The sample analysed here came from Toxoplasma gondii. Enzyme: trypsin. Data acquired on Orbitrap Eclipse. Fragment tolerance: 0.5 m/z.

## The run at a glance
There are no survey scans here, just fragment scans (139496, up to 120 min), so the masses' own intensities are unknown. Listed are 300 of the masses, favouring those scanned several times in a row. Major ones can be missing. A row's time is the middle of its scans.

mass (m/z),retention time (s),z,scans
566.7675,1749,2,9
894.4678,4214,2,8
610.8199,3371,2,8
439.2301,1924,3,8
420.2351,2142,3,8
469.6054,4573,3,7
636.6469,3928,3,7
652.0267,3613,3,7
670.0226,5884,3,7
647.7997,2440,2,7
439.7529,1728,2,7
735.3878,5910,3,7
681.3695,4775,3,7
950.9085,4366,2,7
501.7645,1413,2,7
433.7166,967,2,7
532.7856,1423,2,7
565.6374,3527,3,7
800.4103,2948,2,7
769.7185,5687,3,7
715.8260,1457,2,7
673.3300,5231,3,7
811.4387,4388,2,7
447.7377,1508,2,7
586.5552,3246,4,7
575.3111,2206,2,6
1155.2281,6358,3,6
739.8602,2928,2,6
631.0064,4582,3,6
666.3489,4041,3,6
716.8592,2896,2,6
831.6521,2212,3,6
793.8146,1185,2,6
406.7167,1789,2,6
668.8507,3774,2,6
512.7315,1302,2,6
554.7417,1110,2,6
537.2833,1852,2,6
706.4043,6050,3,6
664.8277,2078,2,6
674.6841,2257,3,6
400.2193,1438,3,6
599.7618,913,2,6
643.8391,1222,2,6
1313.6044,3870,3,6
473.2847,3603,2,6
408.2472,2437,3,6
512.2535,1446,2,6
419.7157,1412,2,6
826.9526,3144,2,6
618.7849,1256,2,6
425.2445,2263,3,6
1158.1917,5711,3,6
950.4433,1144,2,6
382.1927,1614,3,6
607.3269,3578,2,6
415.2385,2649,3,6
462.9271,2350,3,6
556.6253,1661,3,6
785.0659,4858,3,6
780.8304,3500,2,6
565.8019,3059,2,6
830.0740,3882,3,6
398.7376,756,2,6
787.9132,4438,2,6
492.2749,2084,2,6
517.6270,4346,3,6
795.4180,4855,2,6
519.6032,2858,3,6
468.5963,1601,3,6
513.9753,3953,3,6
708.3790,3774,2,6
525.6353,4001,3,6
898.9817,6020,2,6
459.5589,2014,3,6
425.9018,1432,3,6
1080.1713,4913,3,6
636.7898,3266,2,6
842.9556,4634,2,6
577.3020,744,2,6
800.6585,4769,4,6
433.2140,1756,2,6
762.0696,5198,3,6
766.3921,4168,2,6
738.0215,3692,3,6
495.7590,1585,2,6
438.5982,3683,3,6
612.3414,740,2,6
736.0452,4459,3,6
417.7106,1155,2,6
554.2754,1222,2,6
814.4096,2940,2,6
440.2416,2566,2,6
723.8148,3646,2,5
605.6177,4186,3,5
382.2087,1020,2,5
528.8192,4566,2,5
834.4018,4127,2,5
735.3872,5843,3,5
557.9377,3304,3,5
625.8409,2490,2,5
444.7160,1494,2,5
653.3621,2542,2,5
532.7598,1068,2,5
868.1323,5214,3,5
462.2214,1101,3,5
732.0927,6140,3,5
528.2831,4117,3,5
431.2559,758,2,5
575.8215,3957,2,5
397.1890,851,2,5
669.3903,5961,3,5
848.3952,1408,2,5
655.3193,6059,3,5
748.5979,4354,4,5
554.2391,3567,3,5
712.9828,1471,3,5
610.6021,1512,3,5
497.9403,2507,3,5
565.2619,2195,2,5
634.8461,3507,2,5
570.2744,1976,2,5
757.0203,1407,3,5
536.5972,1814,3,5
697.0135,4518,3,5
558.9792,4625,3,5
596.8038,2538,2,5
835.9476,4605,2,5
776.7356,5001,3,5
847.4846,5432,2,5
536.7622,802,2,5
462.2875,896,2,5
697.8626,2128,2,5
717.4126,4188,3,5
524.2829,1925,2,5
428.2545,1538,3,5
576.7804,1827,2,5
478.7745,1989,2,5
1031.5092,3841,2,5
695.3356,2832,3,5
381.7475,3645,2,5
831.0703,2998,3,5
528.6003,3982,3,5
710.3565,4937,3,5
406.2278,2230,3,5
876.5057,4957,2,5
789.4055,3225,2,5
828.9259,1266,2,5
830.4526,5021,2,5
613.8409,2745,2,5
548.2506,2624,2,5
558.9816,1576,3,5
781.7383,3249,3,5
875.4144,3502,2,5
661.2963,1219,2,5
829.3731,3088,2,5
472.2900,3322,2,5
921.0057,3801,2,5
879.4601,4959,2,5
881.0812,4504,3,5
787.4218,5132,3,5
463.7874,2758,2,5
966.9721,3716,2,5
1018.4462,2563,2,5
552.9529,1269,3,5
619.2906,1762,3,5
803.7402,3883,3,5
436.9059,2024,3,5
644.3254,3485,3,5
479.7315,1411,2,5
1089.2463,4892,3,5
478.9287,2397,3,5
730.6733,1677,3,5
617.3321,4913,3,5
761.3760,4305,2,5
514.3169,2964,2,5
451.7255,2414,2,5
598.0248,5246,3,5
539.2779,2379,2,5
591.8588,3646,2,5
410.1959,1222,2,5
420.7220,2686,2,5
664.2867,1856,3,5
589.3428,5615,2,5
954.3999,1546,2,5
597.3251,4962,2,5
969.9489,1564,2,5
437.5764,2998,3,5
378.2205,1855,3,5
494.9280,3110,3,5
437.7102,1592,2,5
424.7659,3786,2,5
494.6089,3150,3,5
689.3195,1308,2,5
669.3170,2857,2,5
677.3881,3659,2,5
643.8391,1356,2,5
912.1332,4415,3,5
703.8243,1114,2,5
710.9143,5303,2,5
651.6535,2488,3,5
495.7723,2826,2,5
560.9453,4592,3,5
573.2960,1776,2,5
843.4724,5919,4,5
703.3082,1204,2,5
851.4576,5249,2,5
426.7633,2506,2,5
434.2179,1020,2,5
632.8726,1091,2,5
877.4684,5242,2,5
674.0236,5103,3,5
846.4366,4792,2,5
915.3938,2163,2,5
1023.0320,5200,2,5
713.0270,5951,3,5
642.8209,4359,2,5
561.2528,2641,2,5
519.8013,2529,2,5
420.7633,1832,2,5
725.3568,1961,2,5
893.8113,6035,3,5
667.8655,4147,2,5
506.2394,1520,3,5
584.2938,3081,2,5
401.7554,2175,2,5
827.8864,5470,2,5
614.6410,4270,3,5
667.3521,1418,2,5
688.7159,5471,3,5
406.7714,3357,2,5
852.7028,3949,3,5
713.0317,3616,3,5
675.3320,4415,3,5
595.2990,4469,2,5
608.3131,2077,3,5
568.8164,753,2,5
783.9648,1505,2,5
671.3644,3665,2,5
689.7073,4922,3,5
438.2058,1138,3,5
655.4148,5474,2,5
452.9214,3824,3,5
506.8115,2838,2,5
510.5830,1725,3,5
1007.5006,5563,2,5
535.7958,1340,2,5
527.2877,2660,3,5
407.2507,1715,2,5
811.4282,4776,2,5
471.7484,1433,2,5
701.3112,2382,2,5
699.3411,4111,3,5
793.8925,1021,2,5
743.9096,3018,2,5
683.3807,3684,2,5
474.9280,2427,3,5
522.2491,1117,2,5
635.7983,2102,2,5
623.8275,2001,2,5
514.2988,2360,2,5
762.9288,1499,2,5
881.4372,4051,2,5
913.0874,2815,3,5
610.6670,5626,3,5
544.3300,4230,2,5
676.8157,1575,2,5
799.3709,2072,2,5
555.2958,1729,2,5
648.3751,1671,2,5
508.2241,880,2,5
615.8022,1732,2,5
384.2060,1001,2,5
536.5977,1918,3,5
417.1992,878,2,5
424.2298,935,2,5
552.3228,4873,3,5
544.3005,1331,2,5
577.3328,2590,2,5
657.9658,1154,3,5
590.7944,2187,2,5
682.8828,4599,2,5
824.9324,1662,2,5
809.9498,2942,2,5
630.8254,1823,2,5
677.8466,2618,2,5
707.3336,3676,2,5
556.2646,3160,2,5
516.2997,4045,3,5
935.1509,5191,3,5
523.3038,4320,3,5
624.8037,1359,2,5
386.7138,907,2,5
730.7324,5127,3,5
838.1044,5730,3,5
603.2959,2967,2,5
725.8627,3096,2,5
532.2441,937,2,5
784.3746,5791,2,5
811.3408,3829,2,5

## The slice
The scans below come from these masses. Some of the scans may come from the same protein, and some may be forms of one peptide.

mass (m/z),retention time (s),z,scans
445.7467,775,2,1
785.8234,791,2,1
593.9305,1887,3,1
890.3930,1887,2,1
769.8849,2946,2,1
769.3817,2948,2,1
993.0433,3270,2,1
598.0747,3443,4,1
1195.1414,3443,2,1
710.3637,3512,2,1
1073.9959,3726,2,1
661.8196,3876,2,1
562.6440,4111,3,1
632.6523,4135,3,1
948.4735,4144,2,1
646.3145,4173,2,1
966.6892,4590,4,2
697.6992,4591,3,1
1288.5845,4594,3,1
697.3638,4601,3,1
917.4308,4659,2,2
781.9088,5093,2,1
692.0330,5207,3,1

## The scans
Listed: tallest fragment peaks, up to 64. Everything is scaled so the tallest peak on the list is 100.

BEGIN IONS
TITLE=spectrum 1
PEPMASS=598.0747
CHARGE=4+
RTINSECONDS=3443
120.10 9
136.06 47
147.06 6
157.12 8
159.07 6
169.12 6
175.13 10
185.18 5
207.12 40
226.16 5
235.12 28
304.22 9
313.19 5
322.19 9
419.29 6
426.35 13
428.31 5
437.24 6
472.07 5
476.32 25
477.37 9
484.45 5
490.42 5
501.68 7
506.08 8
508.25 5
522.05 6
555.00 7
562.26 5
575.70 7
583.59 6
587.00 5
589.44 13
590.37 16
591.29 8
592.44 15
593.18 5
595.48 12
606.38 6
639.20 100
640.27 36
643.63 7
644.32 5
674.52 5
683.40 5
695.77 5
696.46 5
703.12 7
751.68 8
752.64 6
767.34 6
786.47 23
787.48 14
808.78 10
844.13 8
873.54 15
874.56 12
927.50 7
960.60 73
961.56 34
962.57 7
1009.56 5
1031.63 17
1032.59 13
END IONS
What each peak is:
| m/z | ion |
|---|---|
| 136.06 | imm Y |
| 157.12 | y1-H2O |
| 159.07 | b2 |
| 175.13 | y1 |
| 426.35 | y13 3+ |
| 555.00 | y11 2+ |
| 589.44 | y20-H2O 3+ or b6-NH3 |
| 590.37 | y12 2+ |
| 595.48 | y20 3+ |
| 606.38 | b6 |
| 639.20 | y13 2+ |
| 674.52 | y14 2+ |
| 751.68 | y16 2+ |
| 808.78 | y18 2+ |
| 844.13 | y19 2+ |
Ranked matches:
1. SANAYVPAGGPGAPAGSPLLRPAAAR 90%
Protein: Protein transport protein SEC23 (TGRH88_015680, A0A7J6KC79)

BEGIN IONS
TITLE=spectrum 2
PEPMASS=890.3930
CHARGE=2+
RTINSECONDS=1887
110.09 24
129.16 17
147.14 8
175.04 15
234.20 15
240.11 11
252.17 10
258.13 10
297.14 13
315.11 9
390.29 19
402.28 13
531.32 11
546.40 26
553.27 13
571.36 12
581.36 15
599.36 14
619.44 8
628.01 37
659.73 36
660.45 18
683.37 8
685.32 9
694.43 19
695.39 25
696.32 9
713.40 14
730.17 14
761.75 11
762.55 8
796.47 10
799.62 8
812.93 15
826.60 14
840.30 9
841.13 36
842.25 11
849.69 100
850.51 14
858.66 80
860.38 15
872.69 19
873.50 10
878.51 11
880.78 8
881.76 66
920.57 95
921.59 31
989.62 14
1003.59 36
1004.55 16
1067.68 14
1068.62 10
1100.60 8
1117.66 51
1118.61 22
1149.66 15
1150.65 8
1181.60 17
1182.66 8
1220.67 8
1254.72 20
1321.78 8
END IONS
What each peak is:
| m/z | ion |
|---|---|
| 110.09 | imm H |
| 175.04 | y1 |
| 240.11 | b2-H2O |
| 258.13 | b2 |
| 297.14 | b3-H2O |
| 315.11 | b3 |
| 402.28 | y3 |
| 531.32 | y4 |
| 571.36 | a5 |
| 581.36 | b5-H2O |
| 599.36 | b5 |
| 659.73 | y10 2+ |
| 685.32 | a6 |
| 694.43 | y5 |
| 695.39 | b6-H2O |
| 713.40 | b6 |
| 860.38 | b7 |
| 881.76 | p-H2O 2+ |
| 920.57 | y7 |
| 921.59 | y7 isotope |
| 1067.68 | y8 |
| 1068.62 | y8 isotope |
| 1181.60 | y9 |
| 1182.66 | y9 isotope |
Ranked matches:
1. EQGFHNM(ox)PEYENLR 99%
Protein: Protein transport protein SEC23 (TGRH88_015680, A0A7J6KC79)

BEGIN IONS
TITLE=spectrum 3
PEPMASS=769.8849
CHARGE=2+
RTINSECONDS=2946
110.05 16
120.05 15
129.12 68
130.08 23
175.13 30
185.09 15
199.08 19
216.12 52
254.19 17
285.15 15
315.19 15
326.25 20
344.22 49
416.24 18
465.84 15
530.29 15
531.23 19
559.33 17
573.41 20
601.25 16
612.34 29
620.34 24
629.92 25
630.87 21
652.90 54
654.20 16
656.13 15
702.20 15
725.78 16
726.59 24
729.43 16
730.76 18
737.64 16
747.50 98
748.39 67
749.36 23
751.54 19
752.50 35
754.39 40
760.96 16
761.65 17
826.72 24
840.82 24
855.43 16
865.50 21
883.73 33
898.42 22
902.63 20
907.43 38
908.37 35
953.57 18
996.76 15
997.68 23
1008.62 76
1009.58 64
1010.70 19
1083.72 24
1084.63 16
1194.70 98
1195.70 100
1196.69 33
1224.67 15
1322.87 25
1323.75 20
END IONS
What each peak is:
| m/z | ion |
|---|---|
| 120.05 | imm F |
| 175.13 | y1 |
| 199.08 | b2-NH3 |
| 216.12 | b2 |
| 285.15 | y2-H2O |
| 326.25 | b3-H2O |
| 344.22 | b3 |
| 416.24 | y3 |
| 530.29 | b4 |
| 729.43 | y6-H2O |
| 747.50 | y6 |
| 907.43 | y7 |
| 1008.62 | y8 |
| 1194.70 | y9 |
| 1322.87 | y10 |
| 1323.75 | y10 isotope |
Ranked matches:
1. SKQWTC(cam)PFSLQR via the M+1 peak 99%
Protein: Protein transport protein SEC23 (TGRH88_015680, A0A7J6KC79)

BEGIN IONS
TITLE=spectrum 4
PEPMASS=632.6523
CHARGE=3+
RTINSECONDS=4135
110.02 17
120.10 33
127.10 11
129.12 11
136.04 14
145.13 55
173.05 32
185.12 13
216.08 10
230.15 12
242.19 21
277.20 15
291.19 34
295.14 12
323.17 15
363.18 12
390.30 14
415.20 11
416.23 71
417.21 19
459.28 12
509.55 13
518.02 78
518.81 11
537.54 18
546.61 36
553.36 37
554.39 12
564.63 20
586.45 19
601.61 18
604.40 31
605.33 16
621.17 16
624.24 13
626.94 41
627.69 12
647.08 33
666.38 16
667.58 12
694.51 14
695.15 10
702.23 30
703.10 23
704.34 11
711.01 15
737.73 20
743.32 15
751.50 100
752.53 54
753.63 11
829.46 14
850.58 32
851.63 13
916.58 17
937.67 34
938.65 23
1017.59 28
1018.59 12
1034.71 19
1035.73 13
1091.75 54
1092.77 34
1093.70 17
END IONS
What each peak is:
| m/z | ion |
|---|---|
| 110.02 | imm H |
| 120.10 | imm F |
| 136.04 | imm Y |
| 216.08 | b2 |
| 277.20 | y5 2+ |
| 363.18 | b3 |
| 416.23 | y4 |
| 417.21 | y4 isotope |
| 509.55 | y9 2+ |
| 553.36 | y5 |
| 554.39 | y5 isotope |
| 586.45 | b5-H2O |
| 604.40 | b5 |
| 605.33 | b5 isotope |
| 626.94 | p-H2O 3+ |
| 647.08 | y11 2+ |
| 666.38 | y6 |
| 711.01 | y12 2+ |
| 751.50 | b6 |
| 752.53 | b6 isotope |
| 829.46 | y7 |
| 916.58 | y8 |
| 1017.59 | y9 |
| 1018.59 | y9 isotope |
Ranked matches:
1. QSFLQFQTSYLHPSGR 99%
Protein: Protein transport protein SEC23 (TGRH88_015680, A0A7J6KC79)

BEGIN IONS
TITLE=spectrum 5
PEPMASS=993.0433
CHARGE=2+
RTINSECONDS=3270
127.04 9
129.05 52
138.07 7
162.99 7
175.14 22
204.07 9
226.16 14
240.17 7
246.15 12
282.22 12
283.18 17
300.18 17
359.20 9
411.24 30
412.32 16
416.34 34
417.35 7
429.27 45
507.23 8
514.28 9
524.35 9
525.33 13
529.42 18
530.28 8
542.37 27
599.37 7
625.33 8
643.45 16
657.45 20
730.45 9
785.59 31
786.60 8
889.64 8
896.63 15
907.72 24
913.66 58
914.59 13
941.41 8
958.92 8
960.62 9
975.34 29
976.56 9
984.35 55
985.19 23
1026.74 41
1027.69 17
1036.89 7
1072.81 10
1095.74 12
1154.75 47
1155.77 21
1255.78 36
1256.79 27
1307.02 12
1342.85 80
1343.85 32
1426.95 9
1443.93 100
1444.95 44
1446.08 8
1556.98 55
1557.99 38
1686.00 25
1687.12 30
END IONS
What each peak is:
| m/z | ion |
|---|---|
| 175.14 | y1 |
| 246.15 | y2 |
| 282.22 | b3-H2O |
| 283.18 | b3-NH3 |
| 300.18 | b3 |
| 359.20 | y3 |
| 411.24 | b4-H2O |
| 416.34 | y4 |
| 417.35 | y4 isotope |
| 429.27 | b4 |
| 514.28 | a5 or y9 2+ |
| 524.35 | b5-H2O |
| 525.33 | b5-NH3 |
| 529.42 | y5 |
| 542.37 | b5 |
| 625.33 | b6-H2O |
| 643.45 | b6 |
| 657.45 | y6 |
| 730.45 | b7 |
| 785.59 | y7 |
| 786.60 | y7 isotope |
| 896.63 | y8-NH3 |
| 907.72 | y16 2+ |
| 913.66 | y8 |
| 914.59 | y8 isotope |
| 941.41 | b9-H2O |
| 984.35 | p-H2O 2+ |
| 1026.74 | y9 |
| 1027.69 | y9 isotope |
| 1154.75 | y10 |
| 1155.77 | y10 isotope |
| 1255.78 | y11 |
| 1256.79 | y11 isotope |
| 1342.85 | y12 |
| 1343.85 | y12 isotope |
| 1443.93 | y13 |
| 1444.95 | y13 isotope |
| 1556.98 | y14 |
| 1557.99 | y14 isotope |
| 1686.00 | y15 |
| 1687.12 | y15 isotope |
Ranked matches:
1. GNKELTSTQIQQQLGLAR 99%
Protein: Protein transport protein SEC23 (TGRH88_015680, A0A7J6KC79)

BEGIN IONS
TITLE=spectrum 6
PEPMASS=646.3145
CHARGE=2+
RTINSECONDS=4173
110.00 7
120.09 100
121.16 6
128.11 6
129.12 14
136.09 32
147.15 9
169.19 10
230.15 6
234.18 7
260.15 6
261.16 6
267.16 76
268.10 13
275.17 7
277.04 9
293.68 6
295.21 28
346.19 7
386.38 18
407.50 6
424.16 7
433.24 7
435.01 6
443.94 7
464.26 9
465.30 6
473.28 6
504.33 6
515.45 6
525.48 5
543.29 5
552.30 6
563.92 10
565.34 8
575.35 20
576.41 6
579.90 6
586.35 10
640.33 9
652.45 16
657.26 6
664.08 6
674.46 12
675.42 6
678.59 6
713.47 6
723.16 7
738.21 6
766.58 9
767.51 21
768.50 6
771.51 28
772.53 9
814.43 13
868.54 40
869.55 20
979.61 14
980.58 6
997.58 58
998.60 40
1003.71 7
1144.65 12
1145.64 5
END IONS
What each peak is:
| m/z | ion |
|---|---|
| 129.12 | y1-H2O |
| 147.15 | y1 |
| 260.15 | y2 |
| 267.16 | a2 |
| 295.21 | b2 |
| 424.16 | b3 |
| 464.26 | y4 |
| 563.92 | y10-H2O 2+ |
| 565.34 | y5 |
| 640.33 | b5 |
| 652.45 | y6 |
| 767.51 | y7 |
| 768.50 | y7 isotope |
| 868.54 | y8 |
| 869.55 | y8 isotope |
| 979.61 | y9-H2O |
| 997.58 | y9 |
| 998.60 | y9 isotope |
| 1144.65 | y10 |
| 1145.64 | b10 |
Ranked matches:
1. FFETDSTGFLK 99%
Protein: Protein transport protein SEC23 (TGRH88_015680, A0A7J6KC79)

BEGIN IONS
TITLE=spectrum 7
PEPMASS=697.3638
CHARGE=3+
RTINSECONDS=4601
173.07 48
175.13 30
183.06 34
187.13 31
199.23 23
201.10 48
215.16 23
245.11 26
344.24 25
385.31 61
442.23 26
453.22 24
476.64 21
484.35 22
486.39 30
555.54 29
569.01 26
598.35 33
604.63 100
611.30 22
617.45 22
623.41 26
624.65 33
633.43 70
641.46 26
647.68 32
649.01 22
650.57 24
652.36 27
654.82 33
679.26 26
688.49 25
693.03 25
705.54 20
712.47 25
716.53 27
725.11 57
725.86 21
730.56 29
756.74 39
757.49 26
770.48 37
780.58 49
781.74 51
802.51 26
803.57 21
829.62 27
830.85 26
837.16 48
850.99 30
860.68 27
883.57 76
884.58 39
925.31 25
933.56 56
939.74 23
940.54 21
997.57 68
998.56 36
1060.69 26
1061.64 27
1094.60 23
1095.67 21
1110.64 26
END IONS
What each peak is:
| m/z | ion |
|---|---|
| 173.07 | a2 |
| 175.13 | y1 |
| 201.10 | b2 |
| 385.31 | y3 |
| 442.23 | b8 2+ |
| 486.39 | y4 |
| 604.63 | y10 2+ |
| 623.41 | b6-H2O |
| 633.43 | y5 |
| 641.46 | b6 |
| 716.53 | y12-H2O 2+ |
| 725.86 | y12 2+ |
| 770.48 | b7 |
| 780.58 | y6 |
| 781.74 | y13 2+ |
| 883.57 | b8 |
| 884.58 | b8 isotope |
| 940.54 | y7 |
| 997.57 | y8 |
| 998.56 | y8 isotope |
| 1110.64 | y9 |
Ranked matches:
1. AEAQKIELPLGC(cam)M(ox)FTPLR 99%
Protein: Protein transport protein SEC23 (TGRH88_015680, A0A7J6KC79)

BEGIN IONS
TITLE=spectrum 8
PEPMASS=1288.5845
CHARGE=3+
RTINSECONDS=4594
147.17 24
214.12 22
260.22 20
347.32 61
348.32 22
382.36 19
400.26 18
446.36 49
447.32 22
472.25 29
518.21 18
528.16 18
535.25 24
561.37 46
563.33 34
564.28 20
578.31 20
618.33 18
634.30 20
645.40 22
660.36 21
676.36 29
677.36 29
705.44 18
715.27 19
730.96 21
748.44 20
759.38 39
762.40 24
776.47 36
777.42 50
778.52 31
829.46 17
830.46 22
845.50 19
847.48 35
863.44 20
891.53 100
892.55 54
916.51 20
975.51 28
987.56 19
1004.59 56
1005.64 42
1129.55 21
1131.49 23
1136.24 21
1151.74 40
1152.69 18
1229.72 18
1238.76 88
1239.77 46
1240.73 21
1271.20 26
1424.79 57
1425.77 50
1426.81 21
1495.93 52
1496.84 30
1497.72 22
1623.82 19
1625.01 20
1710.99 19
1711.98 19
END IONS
What each peak is:
| m/z | ion |
|---|---|
| 147.17 | y1 |
| 214.12 | b2 |
| 260.22 | y2 |
| 347.32 | y3 |
| 446.36 | y4 |
| 561.37 | y5 |
| 676.36 | y6 |
| 748.44 | a7 or y14 2+ |
| 759.38 | b7-NH3 |
| 776.47 | b7 |
| 777.42 | y7 |
| 778.52 | y7 isotope |
| 829.46 | b8-H2O |
| 830.46 | b8-NH3 |
| 847.48 | b8 |
| 891.53 | y8 |
| 892.55 | y8 isotope |
| 975.51 | b9 |
| 987.56 | y9-NH3 |
| 1004.59 | y9 |
| 1005.64 | y9 isotope |
| 1129.55 | b11-H2O |
| 1136.24 | y23 2+ |
| 1151.74 | y10 |
| 1152.69 | y10 isotope |
| 1238.76 | y11 |
| 1239.77 | y11 isotope |
| 1424.79 | y13 |
| 1425.77 | y13 isotope |
| 1495.93 | y14 |
| 1496.84 | y14 isotope |
| 1623.82 | y16 |
| 1625.01 | y16 isotope |
| 1710.99 | y17 |
| 1711.98 | y17 isotope |
Ranked matches:
1. VNPSTNYAQTAGGGAGM(ox)AGLM(ox)GDSGAAGESFINTDDVSLK 99%
Protein: Protein transport protein SEC23 (TGRH88_015680, A0A7J6KC79)

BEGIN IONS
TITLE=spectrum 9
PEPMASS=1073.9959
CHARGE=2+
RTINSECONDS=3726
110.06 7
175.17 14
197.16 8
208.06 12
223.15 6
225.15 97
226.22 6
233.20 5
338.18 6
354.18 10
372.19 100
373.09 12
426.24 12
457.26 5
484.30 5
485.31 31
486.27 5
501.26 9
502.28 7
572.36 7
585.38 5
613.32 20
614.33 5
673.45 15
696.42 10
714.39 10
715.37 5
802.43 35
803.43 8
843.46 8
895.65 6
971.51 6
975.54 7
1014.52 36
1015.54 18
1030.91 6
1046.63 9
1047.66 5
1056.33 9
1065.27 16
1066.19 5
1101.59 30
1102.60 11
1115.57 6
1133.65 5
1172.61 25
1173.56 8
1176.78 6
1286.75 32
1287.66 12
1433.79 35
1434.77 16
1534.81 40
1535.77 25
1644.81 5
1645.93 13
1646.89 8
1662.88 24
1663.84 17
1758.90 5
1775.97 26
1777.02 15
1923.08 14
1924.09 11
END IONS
What each peak is:
| m/z | ion |
|---|---|
| 110.06 | imm H |
| 175.17 | y1 |
| 197.16 | a2 |
| 225.15 | b2 |
| 338.18 | y2 |
| 354.18 | b3-H2O |
| 372.19 | b3 |
| 373.09 | b3 isotope |
| 457.26 | a4 |
| 484.30 | y3-NH3 |
| 485.31 | b4 |
| 486.27 | b4 isotope |
| 501.26 | y3 |
| 572.36 | y4 |
| 585.38 | a5 |
| 613.32 | b5 |
| 614.33 | b5 isotope |
| 673.45 | y5 |
| 696.42 | b6-H2O |
| 714.39 | b6 |
| 715.37 | b6 isotope |
| 802.43 | y6 |
| 803.43 | y6 isotope |
| 843.46 | b7-H2O |
| 975.54 | b8 |
| 1014.52 | y8 |
| 1015.54 | y8 isotope |
| 1046.63 | b9 |
| 1047.66 | b9 isotope |
| 1065.27 | p-H2O 2+ |
| 1101.59 | y9 |
| 1102.60 | y9 isotope |
| 1115.57 | b10-H2O |
| 1133.65 | b10 |
| 1172.61 | y10 |
| 1173.56 | y10 isotope |
| 1286.75 | y11 |
| 1287.66 | y11 isotope |
| 1433.79 | y12 |
| 1434.77 | y12 isotope |
| 1534.81 | y13 |
| 1535.77 | y13 isotope |
| 1644.81 | y14-H2O |
| 1662.88 | y14 |
| 1663.84 | y14 isotope |
| 1758.90 | y15-NH3 |
| 1775.97 | y15 |
| 1777.02 | y15 isotope |
| 1923.08 | y16 |
| 1924.09 | y16 isotope |
Ranked matches:
1. SHFLQTFNASPDETAYYR 99%
Protein: Protein transport protein SEC23 (TGRH88_015680, A0A7J6KC79)

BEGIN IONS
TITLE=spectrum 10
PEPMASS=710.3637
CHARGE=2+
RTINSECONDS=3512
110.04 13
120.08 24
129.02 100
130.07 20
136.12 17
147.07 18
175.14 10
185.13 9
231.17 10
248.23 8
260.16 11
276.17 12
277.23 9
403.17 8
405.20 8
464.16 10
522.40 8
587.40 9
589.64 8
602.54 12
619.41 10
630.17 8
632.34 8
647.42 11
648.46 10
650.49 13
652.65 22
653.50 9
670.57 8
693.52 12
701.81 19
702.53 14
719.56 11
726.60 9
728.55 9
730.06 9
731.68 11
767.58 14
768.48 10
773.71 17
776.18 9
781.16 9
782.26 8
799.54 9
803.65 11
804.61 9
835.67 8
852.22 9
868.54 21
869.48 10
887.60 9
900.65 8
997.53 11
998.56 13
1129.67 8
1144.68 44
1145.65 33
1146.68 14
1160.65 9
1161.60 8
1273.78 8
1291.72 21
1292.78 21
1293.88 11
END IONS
Against scan 6, this peptide measures about 128.10 Da heavier. Shared peaks include scan 6's y1, y2, y4, y6, y7, y8, y9 and y10. Shifted by that mass: scan 6's b10 to 1273.78 (b11 here).
What each peak is:
| m/z | ion |
|---|---|
| 120.08 | imm F |
| 129.02 | y1-H2O |
| 147.07 | y1 |
| 248.23 | a2 |
| 260.16 | y2 |
| 276.17 | b2 |
| 405.20 | b3-H2O |
| 464.16 | y4 |
| 652.65 | y6 |
| 767.58 | y7 |
| 868.54 | y8 |
| 869.48 | y8 isotope |
| 997.53 | y9 |
| 1144.68 | y10 |
| 1145.65 | y10 isotope |
| 1160.65 | b10 |
| 1161.60 | b10 isotope |
| 1273.78 | b11 |
| 1291.72 | y11 |
| 1292.78 | y11 isotope |
Ranked matches:
1. KFFETDSTGFLK 99%
Protein: Protein transport protein SEC23 (TGRH88_015680, A0A7J6KC79)

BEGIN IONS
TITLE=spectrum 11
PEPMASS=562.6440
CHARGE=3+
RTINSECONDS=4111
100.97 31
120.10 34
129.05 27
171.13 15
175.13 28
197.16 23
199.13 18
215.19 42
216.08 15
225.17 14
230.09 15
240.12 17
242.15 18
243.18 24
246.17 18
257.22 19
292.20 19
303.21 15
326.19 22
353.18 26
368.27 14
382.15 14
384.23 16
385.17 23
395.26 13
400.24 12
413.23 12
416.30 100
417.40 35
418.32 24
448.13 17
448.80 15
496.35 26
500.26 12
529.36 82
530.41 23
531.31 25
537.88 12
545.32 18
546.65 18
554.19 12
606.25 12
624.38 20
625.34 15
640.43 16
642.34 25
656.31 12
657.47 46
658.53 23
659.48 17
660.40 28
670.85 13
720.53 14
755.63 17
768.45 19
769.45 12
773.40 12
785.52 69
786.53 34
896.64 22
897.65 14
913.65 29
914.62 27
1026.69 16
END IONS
Relative to scan 5, this peptide measures about 299.16 Da lighter. Shared peaks include that scan's y1, y2, y4, y5, y6, y7, y8 and y9. Shifted by that mass: that scan's b5 to 243.18 (b2 here).
What each peak is:
| m/z | ion |
|---|---|
| 175.13 | y1 |
| 215.19 | a2 |
| 225.17 | b2-H2O |
| 243.18 | b2 |
| 246.17 | y2 |
| 326.19 | b3-H2O |
| 413.23 | b4-H2O |
| 416.30 | y4 |
| 417.40 | y4 isotope |
| 529.36 | y5 |
| 530.41 | y5 isotope |
| 640.43 | y6-NH3 |
| 642.34 | b6-H2O |
| 657.47 | y6 |
| 658.53 | y6 isotope |
| 660.40 | b6 |
| 768.45 | y7-NH3 |
| 769.45 | y7-NH3 isotope |
| 773.40 | b7 |
| 785.52 | y7 |
| 786.53 | y7 isotope |
| 913.65 | y8 |
| 1026.69 | y9 |
Ranked matches:
1. ELTSTQIQQQLGLAR 99%
Protein: Protein transport protein SEC23 (TGRH88_015680, A0A7J6KC79)

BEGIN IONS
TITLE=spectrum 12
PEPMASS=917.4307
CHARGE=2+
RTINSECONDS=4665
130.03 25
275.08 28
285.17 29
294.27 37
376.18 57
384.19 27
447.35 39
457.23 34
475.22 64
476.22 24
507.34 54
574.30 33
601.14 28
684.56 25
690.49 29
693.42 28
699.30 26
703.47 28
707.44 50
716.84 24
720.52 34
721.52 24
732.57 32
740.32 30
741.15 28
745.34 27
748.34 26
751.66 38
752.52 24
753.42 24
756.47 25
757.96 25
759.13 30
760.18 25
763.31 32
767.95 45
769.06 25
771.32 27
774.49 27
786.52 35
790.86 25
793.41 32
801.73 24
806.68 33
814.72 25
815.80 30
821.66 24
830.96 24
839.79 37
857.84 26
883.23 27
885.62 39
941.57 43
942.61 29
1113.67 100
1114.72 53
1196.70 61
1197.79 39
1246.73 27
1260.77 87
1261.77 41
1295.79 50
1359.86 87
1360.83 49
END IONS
What each peak is:
| m/z | ion |
|---|---|
| 294.27 | y2 |
| 376.18 | b4 |
| 457.23 | b5-H2O |
| 475.22 | b5 |
| 476.22 | b5 isotope |
| 507.34 | y4 |
| 574.30 | b6 |
| 690.49 | y6-NH3 |
| 693.42 | a7 |
| 703.47 | b7-H2O |
| 707.44 | y6 |
| 941.57 | y8 |
| 942.61 | y8 isotope |
| 1113.67 | y10 |
| 1114.72 | y10 isotope |
| 1260.77 | y11 |
| 1261.77 | y11 isotope |
| 1359.86 | y12 |
| 1360.83 | y12 isotope |
Ranked matches:
1. TGGC(cam)VVM(ox)GDSFSINVFK 99%
Protein: Protein transport protein SEC23 (TGRH88_015680, A0A7J6KC79)

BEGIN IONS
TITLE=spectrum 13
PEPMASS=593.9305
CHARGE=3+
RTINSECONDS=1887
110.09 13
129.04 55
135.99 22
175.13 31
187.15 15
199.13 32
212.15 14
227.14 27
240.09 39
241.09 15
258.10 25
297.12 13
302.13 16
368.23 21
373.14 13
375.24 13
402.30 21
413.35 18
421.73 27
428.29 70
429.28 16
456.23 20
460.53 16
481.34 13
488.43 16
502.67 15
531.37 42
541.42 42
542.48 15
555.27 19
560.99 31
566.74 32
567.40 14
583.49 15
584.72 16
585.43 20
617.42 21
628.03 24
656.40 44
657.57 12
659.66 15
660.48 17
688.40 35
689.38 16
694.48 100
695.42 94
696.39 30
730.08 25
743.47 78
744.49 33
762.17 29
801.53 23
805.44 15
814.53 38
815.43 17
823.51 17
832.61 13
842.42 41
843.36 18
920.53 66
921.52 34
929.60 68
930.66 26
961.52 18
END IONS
Same neutral mass as scan 2, in a different charge state and at about the same time. Shared peaks include scan 2's b2, y1, y3, y4, y5 and y7.
What each peak is:
| m/z | ion |
|---|---|
| 110.09 | imm H |
| 135.99 | imm Y |
| 175.13 | y1 |
| 258.10 | b2 |
| 297.12 | b3-H2O |
| 402.30 | y3 |
| 421.73 | b7-H2O 2+ |
| 531.37 | y4 |
| 694.48 | y5 |
| 762.17 | y12 2+ |
| 805.44 | y6-H2O |
| 823.51 | y6 |
| 920.53 | y7 |
| 921.52 | y7 isotope |
Ranked matches:
1. EQGFHNM(ox)PEYENLR 99%
Protein: Protein transport protein SEC23 (TGRH88_015680, A0A7J6KC79)

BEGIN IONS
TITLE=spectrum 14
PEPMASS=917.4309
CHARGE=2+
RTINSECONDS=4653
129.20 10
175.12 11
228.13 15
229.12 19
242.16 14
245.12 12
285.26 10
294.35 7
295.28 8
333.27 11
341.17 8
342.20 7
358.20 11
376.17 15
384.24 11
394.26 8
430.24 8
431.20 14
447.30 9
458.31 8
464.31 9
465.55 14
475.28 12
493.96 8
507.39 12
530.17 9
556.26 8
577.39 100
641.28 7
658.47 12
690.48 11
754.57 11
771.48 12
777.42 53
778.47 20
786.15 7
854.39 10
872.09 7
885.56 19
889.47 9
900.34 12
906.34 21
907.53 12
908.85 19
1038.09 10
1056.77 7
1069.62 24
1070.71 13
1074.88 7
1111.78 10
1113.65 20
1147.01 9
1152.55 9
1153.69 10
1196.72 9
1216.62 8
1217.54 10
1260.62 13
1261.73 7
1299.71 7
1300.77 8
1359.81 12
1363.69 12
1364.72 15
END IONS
Same precursor as scan 12 and at about the same time. Recurring here: scan 12's b4, b5, y2, y4, y10, y11 and y12.
What each peak is:
| m/z | ion |
|---|---|
| 129.20 | y1-H2O |
| 294.35 | y2 |
| 358.20 | b4-H2O |
| 376.17 | b4 |
| 447.30 | a5 |
| 458.31 | b5-NH3 |
| 475.28 | b5 |
| 507.39 | y4 |
| 556.26 | b6-H2O |
| 690.48 | y6-NH3 |
| 1056.77 | y9 |
| 1113.65 | y10 |
| 1260.62 | y11 |
| 1261.73 | y11 isotope |
| 1299.71 | a13 |
| 1359.81 | y12 |
Ranked matches:
1. TGGC(cam)VVM(ox)GDSFSINVFK 99%
Protein: Protein transport protein SEC23 (TGRH88_015680, A0A7J6KC79)

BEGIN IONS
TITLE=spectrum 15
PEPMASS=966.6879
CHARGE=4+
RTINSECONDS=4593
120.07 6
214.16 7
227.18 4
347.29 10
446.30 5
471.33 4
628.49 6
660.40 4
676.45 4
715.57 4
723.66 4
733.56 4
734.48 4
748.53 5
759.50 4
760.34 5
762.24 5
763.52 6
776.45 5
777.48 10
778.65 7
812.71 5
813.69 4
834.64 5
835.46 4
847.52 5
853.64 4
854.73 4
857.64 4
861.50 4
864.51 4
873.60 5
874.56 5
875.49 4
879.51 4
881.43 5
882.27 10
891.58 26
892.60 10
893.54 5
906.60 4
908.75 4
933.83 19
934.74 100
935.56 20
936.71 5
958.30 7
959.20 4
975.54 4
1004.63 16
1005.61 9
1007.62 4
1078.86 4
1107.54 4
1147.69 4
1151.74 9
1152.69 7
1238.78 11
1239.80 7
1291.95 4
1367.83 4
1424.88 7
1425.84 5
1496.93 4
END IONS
Same neutral mass as scan 8, at another charge and at about the same time. Recurring here: that scan's y3, y6, y7, y8, y9, y10, y11 and y13.
What each peak is:
| m/z | ion |
|---|---|
| 214.16 | b2 |
| 347.29 | y3 |
| 471.33 | a5 |
| 676.45 | y6 |
| 776.45 | b7 |
| 777.48 | y7 |
| 847.52 | b8 |
| 873.60 | y8-H2O |
| 891.58 | y8 |
| 892.60 | y8 isotope |
| 975.54 | b9 |
| 1004.63 | y9 |
| 1005.61 | y9 isotope |
| 1147.69 | b11 |
| 1151.74 | y10 |
| 1152.69 | y10 isotope |
| 1238.78 | y11 |
| 1239.80 | y11 isotope |
| 1367.83 | y12 |
| 1424.88 | y13 |
| 1425.84 | y13 isotope |
Ranked matches:
1. VNPSTNYAQTAGGGAGM(ox)AGLM(ox)GDSGAAGESFINTDDVSLK 90%
Protein: Protein transport protein SEC23 (TGRH88_015680, A0A7J6KC79)

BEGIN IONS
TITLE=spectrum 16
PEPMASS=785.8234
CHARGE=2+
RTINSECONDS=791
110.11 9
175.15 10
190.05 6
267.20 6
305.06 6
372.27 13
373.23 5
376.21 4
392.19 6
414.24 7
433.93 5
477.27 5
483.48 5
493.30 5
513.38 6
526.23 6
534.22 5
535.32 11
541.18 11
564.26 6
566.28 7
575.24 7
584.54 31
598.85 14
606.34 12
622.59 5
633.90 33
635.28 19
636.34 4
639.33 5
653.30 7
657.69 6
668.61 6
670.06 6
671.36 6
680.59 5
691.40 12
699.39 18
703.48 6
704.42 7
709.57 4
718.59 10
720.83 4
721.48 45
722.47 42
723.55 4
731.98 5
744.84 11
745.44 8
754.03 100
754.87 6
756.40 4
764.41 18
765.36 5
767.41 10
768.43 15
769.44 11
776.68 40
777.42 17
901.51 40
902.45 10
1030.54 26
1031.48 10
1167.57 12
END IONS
What each peak is:
| m/z | ion |
|---|---|
| 110.11 | imm H |
| 175.15 | y1 |
| 190.05 | b1 |
| 305.06 | b2 |
| 376.21 | a3 |
| 392.19 | y3 |
| 493.30 | y4 |
| 513.38 | a4 |
| 541.18 | b4 |
| 564.26 | y5 |
| 584.54 | y10 2+ |
| 633.90 | y11 2+ |
| 635.28 | y6 |
| 636.34 | y6 isotope |
| 653.30 | b5-NH3 |
| 691.40 | y12 2+ |
| 764.41 | y7 |
| 765.36 | y7 isotope |
| 776.68 | p-H2O 2+ |
| 901.51 | y8 |
| 902.45 | y8 isotope |
| 1030.54 | y9 |
| 1031.48 | y9 isotope |
| 1167.57 | y10 |
Ranked matches:
1. (ac)-M(ox)DVHEHEAATGC(cam)R 99%
Protein: Protein transport protein SEC23 (TGRH88_015680, A0A7J6KC79)

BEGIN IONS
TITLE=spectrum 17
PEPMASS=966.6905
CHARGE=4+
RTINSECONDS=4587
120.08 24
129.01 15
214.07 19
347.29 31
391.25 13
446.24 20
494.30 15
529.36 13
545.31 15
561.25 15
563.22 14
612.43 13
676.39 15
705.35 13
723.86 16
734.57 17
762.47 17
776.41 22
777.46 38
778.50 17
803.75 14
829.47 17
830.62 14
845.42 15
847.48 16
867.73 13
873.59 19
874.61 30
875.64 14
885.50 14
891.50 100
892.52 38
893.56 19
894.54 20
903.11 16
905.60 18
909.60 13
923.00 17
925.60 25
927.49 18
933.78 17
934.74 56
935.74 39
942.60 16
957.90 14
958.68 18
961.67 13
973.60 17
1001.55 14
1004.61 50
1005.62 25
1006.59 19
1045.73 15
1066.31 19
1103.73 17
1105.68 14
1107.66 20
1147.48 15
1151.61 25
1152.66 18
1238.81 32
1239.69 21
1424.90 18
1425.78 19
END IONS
Same neutral mass as scan 8, at another charge and at about the same time. Shared peaks include that scan's y3, y5, y6, y7, y8, y9, y10 and y11.
What each peak is:
| m/z | ion |
|---|---|
| 120.08 | imm F |
| 214.07 | b2 |
| 347.29 | y3 |
| 446.24 | y4 or y8 2+ |
| 561.25 | y5 |
| 676.39 | y6 |
| 776.41 | b7 |
| 777.46 | y7 |
| 778.50 | y7 isotope |
| 829.47 | b8-H2O |
| 847.48 | b8 |
| 891.50 | y8 |
| 892.52 | y8 isotope |
| 1004.61 | y9 |
| 1005.62 | y9 isotope |
| 1147.48 | b11 |
| 1151.61 | y10 |
| 1152.66 | y10 isotope |
| 1238.81 | y11 |
| 1239.69 | y11 isotope |
Ranked matches:
1. VNPSTNYAQTAGGGAGM(ox)AGLM(ox)GDSGAAGESFINTDDVSLK 90%
Protein: Protein transport protein SEC23 (TGRH88_015680, A0A7J6KC79)

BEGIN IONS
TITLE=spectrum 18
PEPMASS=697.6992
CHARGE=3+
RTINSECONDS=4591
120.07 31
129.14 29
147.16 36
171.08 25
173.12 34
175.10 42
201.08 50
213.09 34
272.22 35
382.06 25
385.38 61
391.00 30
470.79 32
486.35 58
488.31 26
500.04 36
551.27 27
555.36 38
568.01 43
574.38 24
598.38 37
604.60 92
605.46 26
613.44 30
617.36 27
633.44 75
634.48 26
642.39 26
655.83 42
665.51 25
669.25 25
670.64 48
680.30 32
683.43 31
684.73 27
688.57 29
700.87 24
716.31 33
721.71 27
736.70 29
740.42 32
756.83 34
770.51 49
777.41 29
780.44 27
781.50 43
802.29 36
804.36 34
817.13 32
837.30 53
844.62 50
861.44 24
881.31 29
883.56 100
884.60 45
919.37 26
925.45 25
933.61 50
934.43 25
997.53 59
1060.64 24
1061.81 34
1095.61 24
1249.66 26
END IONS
What each peak is:
| m/z | ion |
|---|---|
| 120.07 | imm F |
| 173.12 | a2 |
| 175.10 | y1 |
| 201.08 | b2 |
| 272.22 | b3 |
| 385.38 | y3 |
| 391.00 | y6 2+ |
| 470.79 | y7 2+ |
| 486.35 | y4 |
| 604.60 | y10 2+ |
| 633.44 | y5 |
| 634.48 | y5 isotope |
| 655.83 | b12 2+ |
| 770.51 | b7 |
| 780.44 | y6 |
| 883.56 | b8 |
| 884.60 | b8 isotope |
| 997.53 | y8 |
Ranked matches:
1. AEAQKIELPLGC(cam)M(ox)FTPLR via the M+1 peak 99%
Protein: Protein transport protein SEC23 (TGRH88_015680, A0A7J6KC79)

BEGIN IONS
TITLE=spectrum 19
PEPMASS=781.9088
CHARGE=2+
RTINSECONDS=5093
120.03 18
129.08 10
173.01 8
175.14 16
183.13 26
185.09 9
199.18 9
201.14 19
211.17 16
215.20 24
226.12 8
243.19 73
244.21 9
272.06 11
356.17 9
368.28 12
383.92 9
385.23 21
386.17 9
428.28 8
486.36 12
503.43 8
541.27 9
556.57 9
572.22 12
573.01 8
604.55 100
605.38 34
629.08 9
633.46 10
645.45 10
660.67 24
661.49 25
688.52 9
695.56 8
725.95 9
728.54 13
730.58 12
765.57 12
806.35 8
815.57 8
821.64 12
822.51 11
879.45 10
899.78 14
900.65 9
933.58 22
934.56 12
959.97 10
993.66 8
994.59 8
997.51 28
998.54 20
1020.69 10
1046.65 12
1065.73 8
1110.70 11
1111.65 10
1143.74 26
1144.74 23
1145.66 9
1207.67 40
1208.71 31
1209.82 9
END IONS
Against scan 7, this peptide measures about 527.27 Da lighter. The peaks in common include that scan's y1, y3, y4, y5, y8, y9 and y10 2+. Shifted by that mass: scan 7's b7 to 243.19 (b2 here), b8 to 356.17 (b3 here).
What each peak is:
| m/z | ion |
|---|---|
| 120.03 | imm F |
| 175.14 | y1 |
| 215.20 | a2 |
| 226.12 | b2-NH3 |
| 243.19 | b2 |
| 356.17 | b3 |
| 368.28 | y3-NH3 |
| 385.23 | y3 |
| 486.36 | y4 |
| 604.55 | y10 2+ |
| 633.46 | y5 |
| 997.51 | y8 |
| 998.54 | y8 isotope |
| 1110.70 | y9 |
| 1207.67 | y10 |
| 1208.71 | y10 isotope |
Ranked matches:
1. IELPLGC(cam)M(ox)FTPLR 99%
Protein: Protein transport protein SEC23 (TGRH88_015680, A0A7J6KC79)

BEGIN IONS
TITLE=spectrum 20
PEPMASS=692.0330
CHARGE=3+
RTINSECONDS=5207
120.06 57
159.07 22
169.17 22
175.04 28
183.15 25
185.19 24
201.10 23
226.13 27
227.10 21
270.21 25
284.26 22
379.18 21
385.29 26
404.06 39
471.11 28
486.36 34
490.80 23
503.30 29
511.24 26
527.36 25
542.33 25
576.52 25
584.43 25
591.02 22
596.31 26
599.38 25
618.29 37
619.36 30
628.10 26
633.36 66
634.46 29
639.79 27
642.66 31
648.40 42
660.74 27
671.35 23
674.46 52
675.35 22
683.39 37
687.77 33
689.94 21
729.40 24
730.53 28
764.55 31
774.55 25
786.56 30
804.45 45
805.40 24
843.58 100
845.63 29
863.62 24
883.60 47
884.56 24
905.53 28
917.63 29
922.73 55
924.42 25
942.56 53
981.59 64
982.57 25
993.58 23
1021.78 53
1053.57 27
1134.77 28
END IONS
Against scan 7, this peptide measures about 15.99 Da lighter. Recurring here: scan 7's b2, b8, y3, y4 and y5. Shifted by that mass, divided by the ion's charge: scan 7's y6 to 764.55, y7 to 924.42, y8 to 981.59, y10 2+ to 596.31.
What each peak is:
| m/z | ion |
|---|---|
| 120.06 | imm F |
| 183.15 | b2-H2O |
| 201.10 | b2 |
| 385.29 | y3 |
| 486.36 | y4 |
| 490.80 | b9 2+ |
| 596.31 | y10 2+ |
| 633.36 | y5 |
| 634.46 | y5 isotope |
| 764.55 | y6 |
| 845.63 | b15 2+ |
| 883.60 | b8 |
| 884.56 | b8 isotope |
| 924.42 | y7 |
| 981.59 | y8 |
| 982.57 | y8 isotope |
Ranked matches:
1. AEAQKIELPLGC(cam)MFTPLR 99%
Protein: Protein transport protein SEC23 (TGRH88_015680, A0A7J6KC79)

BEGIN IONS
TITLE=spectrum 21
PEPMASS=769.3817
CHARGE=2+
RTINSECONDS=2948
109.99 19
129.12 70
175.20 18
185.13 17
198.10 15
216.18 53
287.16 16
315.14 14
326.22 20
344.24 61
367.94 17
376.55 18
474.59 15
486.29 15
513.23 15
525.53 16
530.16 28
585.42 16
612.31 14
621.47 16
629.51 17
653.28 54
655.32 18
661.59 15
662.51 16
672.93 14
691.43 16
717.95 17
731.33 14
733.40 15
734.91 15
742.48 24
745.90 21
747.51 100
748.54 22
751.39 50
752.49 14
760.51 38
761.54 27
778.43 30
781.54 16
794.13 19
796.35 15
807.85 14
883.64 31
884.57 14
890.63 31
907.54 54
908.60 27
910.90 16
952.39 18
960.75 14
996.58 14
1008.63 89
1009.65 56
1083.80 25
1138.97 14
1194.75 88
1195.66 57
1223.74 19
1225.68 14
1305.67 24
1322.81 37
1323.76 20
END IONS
What each peak is:
| m/z | ion |
|---|---|
| 175.20 | y1 |
| 216.18 | b2 |
| 326.22 | b3-H2O |
| 344.24 | b3 |
| 486.29 | y4-NH3 |
| 513.23 | b4-NH3 |
| 747.51 | y6 |
| 748.54 | y6 isotope |
| 760.51 | p-H2O 2+ |
| 907.54 | y7 |
| 908.60 | y7 isotope |
| 1008.63 | y8 |
| 1009.65 | y8 isotope |
| 1194.75 | y9 |
| 1195.66 | y9 isotope |
| 1305.67 | y10-NH3 |
| 1322.81 | y10 |
| 1323.76 | y10 isotope |
Ranked matches:
1. SKQWTC(cam)PFSLQR 99%
Protein: Protein transport protein SEC23 (TGRH88_015680, A0A7J6KC79)

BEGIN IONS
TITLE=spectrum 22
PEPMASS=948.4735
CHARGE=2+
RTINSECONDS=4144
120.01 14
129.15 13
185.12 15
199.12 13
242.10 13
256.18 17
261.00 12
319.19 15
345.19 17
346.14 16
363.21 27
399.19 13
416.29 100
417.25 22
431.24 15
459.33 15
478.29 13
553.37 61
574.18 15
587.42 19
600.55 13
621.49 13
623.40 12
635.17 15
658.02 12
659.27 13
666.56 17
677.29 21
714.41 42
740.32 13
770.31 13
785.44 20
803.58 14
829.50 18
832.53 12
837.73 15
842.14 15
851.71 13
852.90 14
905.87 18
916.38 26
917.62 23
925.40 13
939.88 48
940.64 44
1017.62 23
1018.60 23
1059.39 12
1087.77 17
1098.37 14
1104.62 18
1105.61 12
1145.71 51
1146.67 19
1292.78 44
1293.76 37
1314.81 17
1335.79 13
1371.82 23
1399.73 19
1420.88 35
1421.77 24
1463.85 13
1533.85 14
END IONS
The same neutral mass as scan 4, in a different charge state and at about the same time. The peaks in common include that scan's b3, y4, y5, y6, y7 and y9.
What each peak is:
| m/z | ion |
|---|---|
| 120.01 | imm F |
| 199.12 | b2-NH3 |
| 319.19 | y3 |
| 345.19 | b3-H2O |
| 363.21 | b3 |
| 399.19 | y4-NH3 |
| 416.29 | y4 |
| 417.25 | y4 isotope |
| 459.33 | b4-NH3 |
| 553.37 | y5 |
| 587.42 | b5-NH3 |
| 666.56 | y6 |
| 829.50 | y7 |
| 939.88 | p-H2O 2+ |
| 1017.62 | y9 |
| 1145.71 | y10 |
| 1146.67 | y10 isotope |
| 1292.78 | y11 |
| 1293.76 | y11 isotope |
| 1420.88 | y12 |
| 1421.77 | y12 isotope |
| 1463.85 | b12-NH3 |
| 1533.85 | y13 |
Ranked matches:
1. QSFLQFQTSYLHPSGR 99%
Protein: Protein transport protein SEC23 (TGRH88_015680, A0A7J6KC79)

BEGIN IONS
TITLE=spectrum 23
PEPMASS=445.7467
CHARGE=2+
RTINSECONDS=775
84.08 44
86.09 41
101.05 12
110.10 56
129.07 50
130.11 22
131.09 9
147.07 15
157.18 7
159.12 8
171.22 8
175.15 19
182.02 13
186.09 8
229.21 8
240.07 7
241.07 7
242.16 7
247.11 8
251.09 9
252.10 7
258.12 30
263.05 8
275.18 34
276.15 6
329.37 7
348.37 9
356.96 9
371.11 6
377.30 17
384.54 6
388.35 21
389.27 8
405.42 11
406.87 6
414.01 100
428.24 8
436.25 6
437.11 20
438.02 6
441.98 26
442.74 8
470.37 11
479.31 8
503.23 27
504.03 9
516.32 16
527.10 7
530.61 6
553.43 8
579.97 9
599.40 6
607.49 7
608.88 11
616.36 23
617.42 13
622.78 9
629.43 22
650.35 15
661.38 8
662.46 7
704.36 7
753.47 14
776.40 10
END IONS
What each peak is:
| m/z | ion |
|---|---|
| 86.09 | imm L/I |
| 129.07 | y1-H2O |
| 147.07 | y1 |
| 247.11 | a2 |
| 258.12 | y2-NH3 or b2-NH3 |
| 275.18 | y2 or b2 |
| 377.30 | y6 2+ |
| 388.35 | y3 or b3 |
| 503.23 | b4 or y4 |
| 599.40 | y5-NH3 |
| 616.36 | y5 or b5 |
| 753.47 | y6 |
Ranked matches:
1. HHLDLQK 99%
Protein: Protein transport protein SEC23 (TGRH88_015680, A0A7J6KC79)

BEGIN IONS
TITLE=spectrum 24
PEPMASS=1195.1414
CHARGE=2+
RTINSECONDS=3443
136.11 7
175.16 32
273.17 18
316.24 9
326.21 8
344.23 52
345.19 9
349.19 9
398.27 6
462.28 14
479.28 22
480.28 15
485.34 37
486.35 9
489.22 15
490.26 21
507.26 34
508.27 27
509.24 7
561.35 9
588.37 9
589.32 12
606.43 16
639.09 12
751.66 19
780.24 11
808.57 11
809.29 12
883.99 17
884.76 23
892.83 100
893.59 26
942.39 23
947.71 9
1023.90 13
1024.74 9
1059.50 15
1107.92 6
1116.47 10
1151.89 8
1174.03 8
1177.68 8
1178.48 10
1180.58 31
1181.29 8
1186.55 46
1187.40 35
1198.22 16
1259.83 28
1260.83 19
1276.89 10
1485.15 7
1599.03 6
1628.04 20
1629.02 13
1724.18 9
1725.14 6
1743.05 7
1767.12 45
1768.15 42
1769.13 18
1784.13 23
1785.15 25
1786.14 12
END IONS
Same neutral mass as scan 1, in a different charge state and at about the same time. The peaks in common include that scan's b6, y1, y13 2+, y16 2+ and y18 2+.
What each peak is:
| m/z | ion |
|---|---|
| 136.11 | imm Y |
| 175.16 | y1 |
| 273.17 | b3 |
| 316.24 | a4 |
| 326.21 | b4-H2O |
| 344.23 | b4 |
| 479.28 | a5 |
| 485.34 | y5 |
| 486.35 | y5 isotope |
| 489.22 | b5-H2O |
| 490.26 | b5-NH3 |
| 507.26 | b5 |
| 588.37 | b6-H2O |
| 589.32 | b6-NH3 |
| 606.43 | b6 |
| 639.09 | y13 2+ |
| 751.66 | y16 2+ |
| 780.24 | y17 2+ |
| 808.57 | y18 2+ |
| 892.83 | y20 2+ |
| 942.39 | y21 2+ |
| 947.71 | y9-NH3 |
| 1023.90 | y22 2+ |
| 1116.47 | y24 2+ |
| 1151.89 | y25 2+ |
| 1186.55 | p-H2O 2+ |
| 1259.83 | y13-NH3 |
| 1260.83 | y13-NH3 isotope |
| 1276.89 | y13 |
| 1599.03 | y18-NH3 |
| 1784.13 | y20 |
| 1785.15 | y20 isotope |
Ranked matches:
1. SANAYVPAGGPGAPAGSPLLRPAAAR 90%
Protein: Protein transport protein SEC23 (TGRH88_015680, A0A7J6KC79)

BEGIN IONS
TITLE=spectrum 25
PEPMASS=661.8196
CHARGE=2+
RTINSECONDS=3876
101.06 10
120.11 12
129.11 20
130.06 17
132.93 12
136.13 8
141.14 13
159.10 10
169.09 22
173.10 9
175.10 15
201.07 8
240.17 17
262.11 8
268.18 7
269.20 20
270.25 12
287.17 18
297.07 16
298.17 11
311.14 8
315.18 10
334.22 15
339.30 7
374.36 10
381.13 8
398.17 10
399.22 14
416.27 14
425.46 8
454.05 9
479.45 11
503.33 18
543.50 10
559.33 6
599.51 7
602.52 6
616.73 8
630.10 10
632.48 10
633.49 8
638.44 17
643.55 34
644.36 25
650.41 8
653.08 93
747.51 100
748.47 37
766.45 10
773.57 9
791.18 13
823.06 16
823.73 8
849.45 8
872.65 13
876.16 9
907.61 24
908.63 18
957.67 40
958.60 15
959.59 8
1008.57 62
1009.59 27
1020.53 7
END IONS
Compared with scan 21, this peptide measures about 215.12 Da lighter. Recurring here: that scan's y1, y6, y7 and y8.
What each peak is:
| m/z | ion |
|---|---|
| 101.06 | a1 |
| 120.11 | imm F |
| 159.10 | imm W |
| 175.10 | y1 |
| 287.17 | a2 |
| 315.18 | b2 |
| 374.36 | y6 2+ |
| 398.17 | b3-H2O |
| 399.22 | b3-NH3 |
| 416.27 | b3 or y3 |
| 503.33 | y4 |
| 559.33 | b4-NH3 |
| 650.41 | y5 |
| 653.08 | p-H2O 2+ |
| 747.51 | y6 |
| 748.47 | y6 isotope |
| 907.61 | y7 |
| 908.63 | y7 isotope |
| 1008.57 | y8 |
| 1009.59 | y8 isotope |
| 1020.53 | b8 |
Ranked matches:
1. QWTC(cam)PFSLQR 99%
Protein: Protein transport protein SEC23 (TGRH88_015680, A0A7J6KC79)

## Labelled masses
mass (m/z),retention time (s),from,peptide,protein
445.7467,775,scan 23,HHLDLQK,Protein transport protein SEC23 (A0A7J6KC79)
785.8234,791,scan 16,(ac)-M(ox)DVHEHEAATGC(cam)R,Protein transport protein SEC23 (A0A7J6KC79)
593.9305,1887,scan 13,EQGFHNM(ox)PEYENLR,Protein transport protein SEC23 (A0A7J6KC79)
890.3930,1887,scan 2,EQGFHNM(ox)PEYENLR,Protein transport protein SEC23 (A0A7J6KC79)
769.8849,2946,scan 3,SKQWTC(cam)PFSLQR via the M+1 peak,Protein transport protein SEC23 (A0A7J6KC79)
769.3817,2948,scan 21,SKQWTC(cam)PFSLQR,Protein transport protein SEC23 (A0A7J6KC79)
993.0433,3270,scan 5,GNKELTSTQIQQQLGLAR,Protein transport protein SEC23 (A0A7J6KC79)
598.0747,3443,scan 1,SANAYVPAGGPGAPAGSPLLRPAAAR,Protein transport protein SEC23 (A0A7J6KC79)
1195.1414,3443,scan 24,SANAYVPAGGPGAPAGSPLLRPAAAR,Protein transport protein SEC23 (A0A7J6KC79)
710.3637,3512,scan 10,KFFETDSTGFLK,Protein transport protein SEC23 (A0A7J6KC79)
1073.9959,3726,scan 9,SHFLQTFNASPDETAYYR,Protein transport protein SEC23 (A0A7J6KC79)
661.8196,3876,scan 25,QWTC(cam)PFSLQR,Protein transport protein SEC23 (A0A7J6KC79)
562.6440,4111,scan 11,ELTSTQIQQQLGLAR,Protein transport protein SEC23 (A0A7J6KC79)
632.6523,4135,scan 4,QSFLQFQTSYLHPSGR,Protein transport protein SEC23 (A0A7J6KC79)
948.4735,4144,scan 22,QSFLQFQTSYLHPSGR,Protein transport protein SEC23 (A0A7J6KC79)
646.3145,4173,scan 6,FFETDSTGFLK,Protein transport protein SEC23 (A0A7J6KC79)
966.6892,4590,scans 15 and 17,VNPSTNYAQTAGGGAGM(ox)AGLM(ox)GDSGAAGESFINTDDVSLK,Protein transport protein SEC23 (A0A7J6KC79)
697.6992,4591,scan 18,AEAQKIELPLGC(cam)M(ox)FTPLR via the M+1 peak,Protein transport protein SEC23 (A0A7J6KC79)
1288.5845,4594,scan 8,VNPSTNYAQTAGGGAGM(ox)AGLM(ox)GDSGAAGESFINTDDVSLK,Protein transport protein SEC23 (A0A7J6KC79)
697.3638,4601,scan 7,AEAQKIELPLGC(cam)M(ox)FTPLR,Protein transport protein SEC23 (A0A7J6KC79)
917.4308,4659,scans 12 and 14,TGGC(cam)VVM(ox)GDSFSINVFK,Protein transport protein SEC23 (A0A7J6KC79)
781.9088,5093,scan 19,IELPLGC(cam)M(ox)FTPLR,Protein transport protein SEC23 (A0A7J6KC79)
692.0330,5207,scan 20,AEAQKIELPLGC(cam)MFTPLR,Protein transport protein SEC23 (A0A7J6KC79)

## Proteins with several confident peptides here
- Scans 1, 2, 3, 4, 5, 6, 7, 8, 9, 10, 11, 12, 13, 14, 15, 16, 17, 18, 19, 20, 21, 22, 23, 24 and 25: 16 peptides of Protein transport protein SEC23 (TGRH88_015680, A0A7J6KC79). These scans cover residues 1-13, 24-41, 73-84, 200-243, 327-333, 384-400, 405-416, 493-508, 602-619, 686-699 and 739-778 of its 791 residues.